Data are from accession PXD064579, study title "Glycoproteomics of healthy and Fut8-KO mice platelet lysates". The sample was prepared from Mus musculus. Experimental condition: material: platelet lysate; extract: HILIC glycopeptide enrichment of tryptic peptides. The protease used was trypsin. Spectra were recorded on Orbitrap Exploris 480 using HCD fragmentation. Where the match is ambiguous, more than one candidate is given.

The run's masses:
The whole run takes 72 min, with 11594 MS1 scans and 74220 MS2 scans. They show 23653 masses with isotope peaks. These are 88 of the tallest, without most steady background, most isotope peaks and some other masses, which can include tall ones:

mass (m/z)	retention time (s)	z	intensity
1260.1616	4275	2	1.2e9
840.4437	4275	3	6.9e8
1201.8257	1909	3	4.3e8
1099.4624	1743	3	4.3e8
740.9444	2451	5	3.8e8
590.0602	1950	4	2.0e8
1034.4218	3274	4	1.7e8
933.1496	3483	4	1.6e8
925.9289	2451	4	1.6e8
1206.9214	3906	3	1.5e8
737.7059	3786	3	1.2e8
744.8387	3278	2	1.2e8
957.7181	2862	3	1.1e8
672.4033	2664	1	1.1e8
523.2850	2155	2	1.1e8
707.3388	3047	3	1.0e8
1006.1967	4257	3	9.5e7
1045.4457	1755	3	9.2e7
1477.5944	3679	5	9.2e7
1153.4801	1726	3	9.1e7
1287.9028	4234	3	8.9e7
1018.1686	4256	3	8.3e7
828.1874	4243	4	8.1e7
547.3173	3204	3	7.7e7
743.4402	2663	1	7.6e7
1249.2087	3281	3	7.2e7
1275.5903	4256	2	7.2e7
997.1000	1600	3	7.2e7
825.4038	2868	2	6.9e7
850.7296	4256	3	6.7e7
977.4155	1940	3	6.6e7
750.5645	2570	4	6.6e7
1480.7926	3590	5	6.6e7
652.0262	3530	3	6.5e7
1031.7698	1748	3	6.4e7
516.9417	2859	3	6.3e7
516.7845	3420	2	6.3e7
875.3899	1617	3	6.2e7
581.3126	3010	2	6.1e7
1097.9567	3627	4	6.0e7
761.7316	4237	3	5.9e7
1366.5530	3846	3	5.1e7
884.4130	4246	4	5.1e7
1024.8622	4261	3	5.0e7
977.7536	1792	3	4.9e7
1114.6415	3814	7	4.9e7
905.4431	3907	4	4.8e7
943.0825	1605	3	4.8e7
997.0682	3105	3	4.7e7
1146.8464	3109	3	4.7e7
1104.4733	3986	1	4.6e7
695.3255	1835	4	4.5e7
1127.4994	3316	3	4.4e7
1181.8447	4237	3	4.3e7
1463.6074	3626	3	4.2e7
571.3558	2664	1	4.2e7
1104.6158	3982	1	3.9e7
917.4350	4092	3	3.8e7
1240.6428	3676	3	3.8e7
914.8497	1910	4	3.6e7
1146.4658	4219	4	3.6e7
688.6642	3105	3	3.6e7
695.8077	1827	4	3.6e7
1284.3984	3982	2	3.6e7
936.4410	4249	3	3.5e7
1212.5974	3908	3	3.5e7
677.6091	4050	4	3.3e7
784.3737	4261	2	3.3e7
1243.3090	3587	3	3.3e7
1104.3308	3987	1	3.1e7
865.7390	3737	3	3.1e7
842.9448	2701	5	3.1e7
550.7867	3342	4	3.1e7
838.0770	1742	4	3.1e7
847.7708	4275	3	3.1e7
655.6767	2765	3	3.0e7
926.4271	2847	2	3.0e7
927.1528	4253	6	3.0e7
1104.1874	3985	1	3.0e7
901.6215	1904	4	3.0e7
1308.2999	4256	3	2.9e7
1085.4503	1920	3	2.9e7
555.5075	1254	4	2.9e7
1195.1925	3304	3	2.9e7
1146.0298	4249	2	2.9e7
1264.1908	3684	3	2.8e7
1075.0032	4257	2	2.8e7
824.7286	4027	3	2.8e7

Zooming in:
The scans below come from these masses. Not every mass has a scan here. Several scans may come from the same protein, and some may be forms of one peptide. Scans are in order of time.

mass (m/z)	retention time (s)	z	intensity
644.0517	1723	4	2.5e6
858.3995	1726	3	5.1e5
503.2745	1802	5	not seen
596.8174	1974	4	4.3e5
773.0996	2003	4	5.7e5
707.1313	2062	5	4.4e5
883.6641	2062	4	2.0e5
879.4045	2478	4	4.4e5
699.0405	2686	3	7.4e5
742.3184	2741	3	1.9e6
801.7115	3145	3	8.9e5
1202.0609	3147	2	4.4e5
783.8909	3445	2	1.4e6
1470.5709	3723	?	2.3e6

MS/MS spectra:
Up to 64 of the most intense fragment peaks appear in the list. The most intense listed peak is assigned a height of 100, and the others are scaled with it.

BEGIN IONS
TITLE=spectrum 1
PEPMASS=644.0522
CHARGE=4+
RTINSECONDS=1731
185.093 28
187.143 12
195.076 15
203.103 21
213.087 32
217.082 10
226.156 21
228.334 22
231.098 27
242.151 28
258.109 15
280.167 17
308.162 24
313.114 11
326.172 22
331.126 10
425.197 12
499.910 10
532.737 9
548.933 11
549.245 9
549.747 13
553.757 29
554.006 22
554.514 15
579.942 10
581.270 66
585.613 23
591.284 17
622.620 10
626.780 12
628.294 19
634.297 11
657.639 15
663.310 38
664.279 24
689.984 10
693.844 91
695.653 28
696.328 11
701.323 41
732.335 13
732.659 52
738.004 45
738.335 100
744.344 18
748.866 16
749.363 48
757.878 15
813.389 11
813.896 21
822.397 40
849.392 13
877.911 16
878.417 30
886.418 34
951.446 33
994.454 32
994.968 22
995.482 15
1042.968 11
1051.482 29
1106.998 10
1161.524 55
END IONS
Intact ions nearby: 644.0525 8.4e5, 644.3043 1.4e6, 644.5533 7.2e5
Ranked matches:
1. ETLQNSEQEQPKPNTGKDC(cam)VDR (99%)
Protein: Leucine-rich repeat flightless-interacting protein 1 (Lrrfip1, Q3UZ39)
What each peak is: a2+ = 203.10, b2-H2O+ = 213.09, int SE = 217.08, int PK = 226.16, b2+ = 231.10, int LQ = 242.15, int EQ = 258.11, int NSE-H2O = 313.11, b3-H2O+ = 326.17, int NSE = 331.13, y7++ = 425.20, y9++ = 532.74, y4+ = 549.25, y10++ = 581.27, y15+++ = 591.28, y16+++ = 634.30, y17+++ = 663.31, y5+ = 664.28, y12++ = 693.84, y18+++ = 701.32, y13-H2O++ = 748.87, y13-NH3++ = 749.36, y13++ = 757.88, y14-H2O++ = 813.39, y14-H2O++ iso1 = 813.90, y14++ = 822.40, y7+ = 849.39, y15-NH3++ = 877.91, y15-NH3++ iso1 = 878.42, y15++ = 886.42, y17++ = 994.45, y18-NH3++ = 1042.97, y18++ = 1051.48, y19-NH3++ = 1107.00, y10+ = 1161.52

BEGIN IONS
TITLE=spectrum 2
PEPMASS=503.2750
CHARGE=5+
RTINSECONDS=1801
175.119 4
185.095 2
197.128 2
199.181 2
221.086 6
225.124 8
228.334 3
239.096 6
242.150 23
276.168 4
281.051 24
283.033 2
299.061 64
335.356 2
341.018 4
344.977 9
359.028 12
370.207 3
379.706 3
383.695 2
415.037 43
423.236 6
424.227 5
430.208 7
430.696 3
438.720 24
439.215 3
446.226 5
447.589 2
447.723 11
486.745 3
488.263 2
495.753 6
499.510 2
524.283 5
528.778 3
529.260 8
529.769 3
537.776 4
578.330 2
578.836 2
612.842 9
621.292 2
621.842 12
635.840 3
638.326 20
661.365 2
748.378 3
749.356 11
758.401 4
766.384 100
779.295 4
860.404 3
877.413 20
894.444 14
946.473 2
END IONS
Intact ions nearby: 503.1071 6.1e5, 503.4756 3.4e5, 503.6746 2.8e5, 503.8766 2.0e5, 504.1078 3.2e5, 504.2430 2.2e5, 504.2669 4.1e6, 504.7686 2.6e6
Ranked matches:
1. KKEQKPFTPASPVQSTPSKPSDK (90%)
Protein: Calpastatin (Cast, P51125)
What each peak is: y7++ = 379.71, y12+++ = 424.23, y4+ = 446.23, y10-NH3++ = 529.26, y10++ = 537.78, b10++ = 578.33, b10++ iso1 = 578.84, b11-H2O++ = 612.84, b11++ = 621.84, y12++ = 635.84, b12-H2O++ = 661.37, y7+ = 758.40, y9+ = 946.47
Another precursor seems to contribute: IQQNTFTR, charge 2, m/z 504.27; its peaks: y1+ = 175.12, b2+ = 242.15, y2+ = 276.17, b3+ = 370.21, y3+ = 423.24, y4+ = 524.28, y5+ = 638.33, y6+ = 766.38, y7+ = 894.44

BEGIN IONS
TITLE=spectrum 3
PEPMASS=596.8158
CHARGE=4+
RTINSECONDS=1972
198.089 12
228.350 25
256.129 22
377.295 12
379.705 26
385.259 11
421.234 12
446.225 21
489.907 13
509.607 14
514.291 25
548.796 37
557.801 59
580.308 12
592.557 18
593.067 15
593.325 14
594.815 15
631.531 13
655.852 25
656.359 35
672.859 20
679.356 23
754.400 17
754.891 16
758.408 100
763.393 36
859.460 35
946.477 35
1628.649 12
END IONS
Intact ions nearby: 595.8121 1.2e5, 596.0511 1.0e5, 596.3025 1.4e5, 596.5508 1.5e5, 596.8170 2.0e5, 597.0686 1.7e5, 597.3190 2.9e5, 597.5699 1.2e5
Compared with scan 2, this peptide measures about 128.10 Da lighter. Shared peaks include that scan's y4+, y7++ and y9+. Shifted by that mass, divided by the ion's charge: that scan's b11++ to 557.80 (b10++ here).
Ranked matches:
1. KEQKPFTPASPVQSTPSKPSDK (90%)
Protein: Calpastatin (Cast, P51125)
What each peak is: int PAS = 256.13, y7++ = 379.71, b7-H2O++ = 421.23, y4+ = 446.23, b4+ = 514.29, b10-H2O++ = 548.80, b10++ = 557.80, int PASPVQ = 580.31, precursor-NH3++++ = 592.56, b5-H2O+ = 593.33, b12++ = 655.85, b12++ iso1 = 656.36, y13++ = 679.36, b14-H2O++ = 754.40, b14-NH3++ = 754.89, b6+ = 758.41, b14++ = 763.39, b7+ = 859.46, y9+ = 946.48

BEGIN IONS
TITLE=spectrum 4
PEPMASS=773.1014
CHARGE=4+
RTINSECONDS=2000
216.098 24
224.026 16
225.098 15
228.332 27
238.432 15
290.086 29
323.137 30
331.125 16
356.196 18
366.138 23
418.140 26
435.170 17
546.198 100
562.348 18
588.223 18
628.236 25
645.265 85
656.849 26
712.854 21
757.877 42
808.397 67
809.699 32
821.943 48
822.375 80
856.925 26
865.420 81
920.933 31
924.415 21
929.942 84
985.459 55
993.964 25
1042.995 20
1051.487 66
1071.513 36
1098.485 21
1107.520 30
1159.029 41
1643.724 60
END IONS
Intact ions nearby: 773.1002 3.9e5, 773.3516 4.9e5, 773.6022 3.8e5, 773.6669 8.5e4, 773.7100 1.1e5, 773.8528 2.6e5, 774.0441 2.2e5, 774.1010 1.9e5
Ranked matches:
1. C(cam)EQQVQSQDQENTSDLKNSEQIESHK (99%)
Protein: Leucine-rich repeat flightless-interacting protein 1 (Lrrfip1, Q3UZ39)
What each peak is: int QS = 216.10, int SH = 225.10, int SQD = 331.13, b3+ = 418.14, b4+ = 546.20, b5-NH3+ = 628.24, b5+ = 645.27, y11++ = 656.85, y13++ = 757.88, y14++ = 808.40, y15++ = 865.42, y16-H2O++ = 920.93, y16++ = 929.94, y17-NH3++ = 985.46, y17++ = 993.96, y18++ = 1051.49, y9+ = 1071.51, y20++ = 1159.03

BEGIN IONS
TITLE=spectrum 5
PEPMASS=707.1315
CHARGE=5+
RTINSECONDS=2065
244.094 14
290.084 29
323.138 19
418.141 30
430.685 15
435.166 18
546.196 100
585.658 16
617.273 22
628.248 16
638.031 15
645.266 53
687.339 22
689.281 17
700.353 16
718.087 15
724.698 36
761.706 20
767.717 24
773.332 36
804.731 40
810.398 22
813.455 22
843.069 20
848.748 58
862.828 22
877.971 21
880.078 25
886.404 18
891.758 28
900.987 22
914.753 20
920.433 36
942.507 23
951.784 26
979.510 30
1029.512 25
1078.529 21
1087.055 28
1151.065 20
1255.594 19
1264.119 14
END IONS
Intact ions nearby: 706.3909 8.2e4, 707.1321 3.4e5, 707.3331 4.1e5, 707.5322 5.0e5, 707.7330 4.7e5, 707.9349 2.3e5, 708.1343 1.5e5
Relative to scan 4, the neutral mass is about 442.24 Da heavier. The peaks in common include that scan's b3+, b4+ and b5+. Shifted by that mass, divided by the ion's charge: scan 4's y11++ to 877.97 (y15++ here), y14++ to 1029.51 (y18++ here), y16++ to 1151.07 (y20++ here).
Ranked matches:
1. C(cam)EQQVQSQDQENTSDLKNSEQIESHKVTNK (90%)
Protein: Leucine-rich repeat flightless-interacting protein 1 (Lrrfip1, Q3UZ39)
What each peak is: int QD = 244.09, b2+ = 290.08, b3+ = 418.14, b4+ = 546.20, y15+++ = 585.66, a5+ = 617.27, b5-NH3+ = 628.25, b5+ = 645.27, y12++ = 700.35, y19+++ = 724.70, y20+++ = 767.72, b6+ = 773.33, y21+++ = 810.40, y7+ = 813.46, y22+++ = 848.75, y15++ = 877.97, y24+++ = 920.43, y8+ = 942.51, y18++ = 1029.51, y20++ = 1151.07, y22-NH3++ = 1264.12

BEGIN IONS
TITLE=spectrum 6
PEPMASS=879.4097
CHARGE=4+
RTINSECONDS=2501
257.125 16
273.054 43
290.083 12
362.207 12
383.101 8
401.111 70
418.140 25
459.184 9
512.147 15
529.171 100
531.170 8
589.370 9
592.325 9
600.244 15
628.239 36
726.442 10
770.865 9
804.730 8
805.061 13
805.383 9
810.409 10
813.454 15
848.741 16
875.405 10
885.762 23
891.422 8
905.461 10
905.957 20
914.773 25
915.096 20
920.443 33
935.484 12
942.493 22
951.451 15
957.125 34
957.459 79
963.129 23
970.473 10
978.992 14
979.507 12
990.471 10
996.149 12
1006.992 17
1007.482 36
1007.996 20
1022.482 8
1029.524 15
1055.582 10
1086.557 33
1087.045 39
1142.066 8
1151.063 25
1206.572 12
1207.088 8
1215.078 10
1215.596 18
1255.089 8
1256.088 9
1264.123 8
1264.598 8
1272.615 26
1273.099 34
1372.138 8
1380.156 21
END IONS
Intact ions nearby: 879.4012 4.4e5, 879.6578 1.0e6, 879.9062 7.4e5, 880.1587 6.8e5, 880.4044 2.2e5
Relative to scan 5, this peptide measures about 17.01 Da lighter. The peaks in common include that scan's y7+, y8+, y18++, y20++, y21+++, y22+++ and y24+++.
Ranked matches:
1. C(pyrocam)EQQVQSQDQENTSDLKNSEQIESHKVTNK (75%)
2. anything else (25%)
Protein: Leucine-rich repeat flightless-interacting protein 1 (Lrrfip1, Q3UZ39), if the peptide is right
What each peak is: int QQ = 257.13, b2+ = 273.05, y3+ = 362.21, b3-H2O+ = 383.10, b3+ = 401.11, int QSQD = 459.18, b4-NH3+ = 512.15, b4+ = 529.17, y5+ = 589.37, y10++ = 592.33, a5+ = 600.24, b5+ = 628.24, y21+++ = 810.41, y7+ = 813.45, y22+++ = 848.74, y23+++ = 891.42, y24+++ = 920.44, y16++ = 935.48, y8+ = 942.49, y25+++ = 963.13, y17-NH3++ = 970.47, y17++ = 978.99, y26+++ = 996.15, y18++ = 1029.52, y9+ = 1055.58, y19++ = 1086.56, y20-H2O++ = 1142.07, y20++ = 1151.06, y21-NH3++ = 1206.57, y21++ = 1215.08, y22-NH3++ = 1264.12, y22++ = 1272.62, y24++ = 1380.16

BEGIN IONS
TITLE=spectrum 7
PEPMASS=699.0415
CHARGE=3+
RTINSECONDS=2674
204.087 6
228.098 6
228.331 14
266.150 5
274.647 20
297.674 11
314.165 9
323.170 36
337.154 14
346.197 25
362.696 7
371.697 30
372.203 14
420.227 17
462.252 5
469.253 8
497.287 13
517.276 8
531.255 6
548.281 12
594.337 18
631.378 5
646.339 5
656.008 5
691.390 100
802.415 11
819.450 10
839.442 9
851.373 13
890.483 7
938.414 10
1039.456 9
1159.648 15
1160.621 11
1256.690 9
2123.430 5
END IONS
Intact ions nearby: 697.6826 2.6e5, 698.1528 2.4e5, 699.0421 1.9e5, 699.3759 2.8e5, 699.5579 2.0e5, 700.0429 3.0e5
Ranked matches:
1. QPQPPPPPPPATAQPPPGAPR (90%)
Protein: Striatin-interacting protein 1 (Strip1, Q8C079)
What each peak is: int PPA = 266.15, y6++ = 297.67, int PQP = 323.17, b3-NH3+ = 337.15, y7++ = 346.20, int PQPP = 420.23, y5+ = 497.29, int PQPPP = 517.28, b5-NH3+ = 531.26, b5+ = 548.28, y6+ = 594.34, y7+ = 691.39, y8-NH3+ = 802.42, y8+ = 819.45, b8+ = 839.44, y9+ = 890.48, y13+ = 1256.69

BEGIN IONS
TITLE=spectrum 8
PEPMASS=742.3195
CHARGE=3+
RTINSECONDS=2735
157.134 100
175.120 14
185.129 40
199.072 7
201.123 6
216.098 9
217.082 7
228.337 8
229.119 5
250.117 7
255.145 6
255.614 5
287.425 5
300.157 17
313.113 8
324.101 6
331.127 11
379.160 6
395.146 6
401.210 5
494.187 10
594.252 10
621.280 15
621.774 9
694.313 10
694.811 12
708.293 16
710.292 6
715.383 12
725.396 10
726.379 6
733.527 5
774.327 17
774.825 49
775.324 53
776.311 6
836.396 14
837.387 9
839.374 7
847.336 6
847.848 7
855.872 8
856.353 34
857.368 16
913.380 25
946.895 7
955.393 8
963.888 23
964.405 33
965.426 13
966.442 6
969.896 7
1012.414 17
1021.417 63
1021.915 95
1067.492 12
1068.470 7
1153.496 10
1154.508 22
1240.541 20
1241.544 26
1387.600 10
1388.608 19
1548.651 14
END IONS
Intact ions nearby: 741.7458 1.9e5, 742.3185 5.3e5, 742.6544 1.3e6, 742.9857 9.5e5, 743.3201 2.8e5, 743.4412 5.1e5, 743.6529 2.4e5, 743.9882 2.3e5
Ranked matches:
1. ALDTNYC(cam)FSSTEKNC(cam)C(cam)VR (99%)
Protein: Transforming growth factor beta-1 proprotein (Tgfb1, P04202)
What each peak is: a2+ = 157.13, y1+ = 175.12, b2+ = 185.13, b3+ = 300.16, int DTN-H2O = 313.11, int DTN = 331.13, b4+ = 401.21, int DTNY = 494.19, y4+ = 594.25, y11++ = 694.31, y11++ iso1 = 694.81, y5+ = 708.29, y12++ = 774.33, y6+ = 836.40, y13-NH3++ = 847.34, y13++ = 855.87, y7+ = 965.43, y16-NH3++ = 1012.41, y17-H2O++ = 1068.47, y9+ = 1153.50, y10+ = 1240.54, y10+ iso1 = 1241.54, y11+ = 1387.60

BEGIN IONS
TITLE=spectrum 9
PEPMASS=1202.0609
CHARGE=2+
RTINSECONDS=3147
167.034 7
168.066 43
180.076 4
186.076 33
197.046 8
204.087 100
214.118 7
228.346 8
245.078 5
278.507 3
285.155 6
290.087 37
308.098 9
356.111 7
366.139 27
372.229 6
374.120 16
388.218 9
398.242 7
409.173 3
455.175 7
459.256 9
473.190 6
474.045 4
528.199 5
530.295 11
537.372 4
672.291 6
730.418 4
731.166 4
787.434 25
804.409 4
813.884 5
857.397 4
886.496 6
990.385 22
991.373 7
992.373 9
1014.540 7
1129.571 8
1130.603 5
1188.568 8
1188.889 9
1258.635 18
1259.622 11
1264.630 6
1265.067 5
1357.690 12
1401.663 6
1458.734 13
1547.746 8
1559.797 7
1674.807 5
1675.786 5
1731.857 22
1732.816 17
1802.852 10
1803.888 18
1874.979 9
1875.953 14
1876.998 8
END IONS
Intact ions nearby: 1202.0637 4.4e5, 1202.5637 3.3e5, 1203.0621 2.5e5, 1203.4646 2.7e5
Ranked matches:
1. EDEVQAGDTTVEDQVGTVASGPAK (99%)
Protein: Leucine-rich repeat flightless-interacting protein 1 (Lrrfip1, Q3UZ39)
What each peak is: b2+ = 245.08, int QVG = 285.16, b3-H2O+ = 356.11, y4+ = 372.23, b3+ = 374.12, b4-H2O+ = 455.18, y5+ = 459.26, b4+ = 473.19, y6+ = 530.30, b6+ = 672.29, y8+ = 730.42, y9+ = 787.43, y10+ = 886.50, y11+ = 1014.54, y12+ = 1129.57, y13+ = 1258.64, y14+ = 1357.69, y15+ = 1458.73, y16+ = 1559.80, y17+ = 1674.81, y18+ = 1731.86, y19+ = 1802.85

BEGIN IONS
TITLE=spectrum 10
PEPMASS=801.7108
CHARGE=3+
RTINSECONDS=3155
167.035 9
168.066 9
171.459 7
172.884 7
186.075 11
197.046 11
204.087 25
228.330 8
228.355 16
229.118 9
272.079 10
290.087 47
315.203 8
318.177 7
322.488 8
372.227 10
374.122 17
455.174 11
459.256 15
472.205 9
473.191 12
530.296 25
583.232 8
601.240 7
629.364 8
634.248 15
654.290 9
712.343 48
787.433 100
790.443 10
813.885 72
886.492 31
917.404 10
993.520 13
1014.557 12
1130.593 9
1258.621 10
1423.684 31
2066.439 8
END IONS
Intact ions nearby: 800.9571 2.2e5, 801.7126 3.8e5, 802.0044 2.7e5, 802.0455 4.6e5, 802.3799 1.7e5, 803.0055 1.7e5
The same neutral mass as scan 9, at another charge and at about the same time. Recurring here: that scan's b4+, y4+, y5+, y6+, y9+, y10+, y11+ and y13+.
Ranked matches:
1. EDEVQAGDTTVEDQVGTVASGPAK (99%)
Protein: Leucine-rich repeat flightless-interacting protein 1 (Lrrfip1, Q3UZ39)
What each peak is: y3+ = 315.20, y4+ = 372.23, b3+ = 374.12, b4-H2O+ = 455.17, y5+ = 459.26, int DEVQ = 472.21, b4+ = 473.19, y6+ = 530.30, b5-H2O+ = 583.23, b5+ = 601.24, y7+ = 629.36, y9+ = 787.43, y10+ = 886.49, y11+ = 1014.56, y13+ = 1258.62

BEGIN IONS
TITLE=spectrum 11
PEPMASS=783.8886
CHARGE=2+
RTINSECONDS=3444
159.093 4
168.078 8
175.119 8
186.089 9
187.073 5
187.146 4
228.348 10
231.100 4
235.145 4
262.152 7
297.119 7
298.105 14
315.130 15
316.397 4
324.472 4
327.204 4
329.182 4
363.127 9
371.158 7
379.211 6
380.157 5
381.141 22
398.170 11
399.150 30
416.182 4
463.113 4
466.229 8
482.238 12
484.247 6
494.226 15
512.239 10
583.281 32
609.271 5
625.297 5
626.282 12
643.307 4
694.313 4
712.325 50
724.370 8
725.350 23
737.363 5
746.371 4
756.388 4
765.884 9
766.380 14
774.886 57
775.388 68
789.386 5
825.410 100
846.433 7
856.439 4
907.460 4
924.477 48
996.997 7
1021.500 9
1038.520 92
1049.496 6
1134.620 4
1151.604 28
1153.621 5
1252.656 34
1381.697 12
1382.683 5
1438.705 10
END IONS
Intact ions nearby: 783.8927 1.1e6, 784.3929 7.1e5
Ranked matches:
1. QGETLNVLETGYSR (99%)
Protein: Extracellular matrix protein 1 (Ecm1, Q61508)
What each peak is: b2-H2O+ = 168.08, y1+ = 175.12, b2+ = 186.09, int GE = 187.07, int ET = 231.10, y2+ = 262.15, b3-H2O+ = 297.12, b3-NH3+ = 298.11, b3+ = 315.13, int LNV = 327.20, int TLN = 329.18, b4-H2O+ = 398.17, b4-NH3+ = 399.15, b4+ = 416.18, y4+ = 482.24, b5-NH3+ = 512.24, y5+ = 583.28, b6-H2O+ = 625.30, b6-NH3+ = 626.28, b6+ = 643.31, y6-H2O+ = 694.31, y6+ = 712.33, b7-H2O+ = 724.37, b7-NH3+ = 725.35, precursor-H2O++ = 774.89, precursor-NH3++ = 775.39, y7+ = 825.41, y8-NH3+ = 907.46, y8+ = 924.48, y9-NH3+ = 1021.50, y9+ = 1038.52, y10+ = 1151.60, y11+ = 1252.66, y12+ = 1381.70, y13+ = 1438.71

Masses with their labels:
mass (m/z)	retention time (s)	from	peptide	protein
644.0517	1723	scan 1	ETLQNSEQEQPKPNTGKDC(cam)VDR	Lrrfip1
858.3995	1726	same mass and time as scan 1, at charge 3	ETLQNSEQEQPKPNTGKDC(cam)VDR	Lrrfip1
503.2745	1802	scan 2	KKEQKPFTPASPVQSTPSKPSDK	Cast
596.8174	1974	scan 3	KEQKPFTPASPVQSTPSKPSDK	Cast
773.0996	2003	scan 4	C(cam)EQQVQSQDQENTSDLKNSEQIESHK	Lrrfip1
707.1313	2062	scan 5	C(cam)EQQVQSQDQENTSDLKNSEQIESHKVTNK	Lrrfip1
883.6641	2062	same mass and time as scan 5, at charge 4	C(cam)EQQVQSQDQENTSDLKNSEQIESHKVTNK	Lrrfip1
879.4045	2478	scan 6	C(pyrocam)EQQVQSQDQENTSDLKNSEQIESHKVTNK (uncertain)	Lrrfip1, if the peptide is right
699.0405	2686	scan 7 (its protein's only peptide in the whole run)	QPQPPPPPPPATAQPPPGAPR	Strip1 (rests on one peptide)
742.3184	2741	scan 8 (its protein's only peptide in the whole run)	ALDTNYC(cam)FSSTEKNC(cam)C(cam)VR	Tgfb1 (rests on one peptide)
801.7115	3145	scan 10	EDEVQAGDTTVEDQVGTVASGPAK	Lrrfip1
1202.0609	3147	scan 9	EDEVQAGDTTVEDQVGTVASGPAK	Lrrfip1
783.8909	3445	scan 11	QGETLNVLETGYSR	Ecm1
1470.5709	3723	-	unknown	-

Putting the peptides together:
- Scans 1, 4, 5, 9 and 10: 4 peptides of Leucine-rich repeat flightless-interacting protein 1 (Lrrfip1, Q3UZ39). These scans cover residues 260-281, 311-340 and 409-432 of its 729 residues. Scan 6 may belong here too.
- Scans 2 and 3: 2 peptides of Calpastatin (Cast, P51125). These scans cover residues 209-231 of its 788 residues.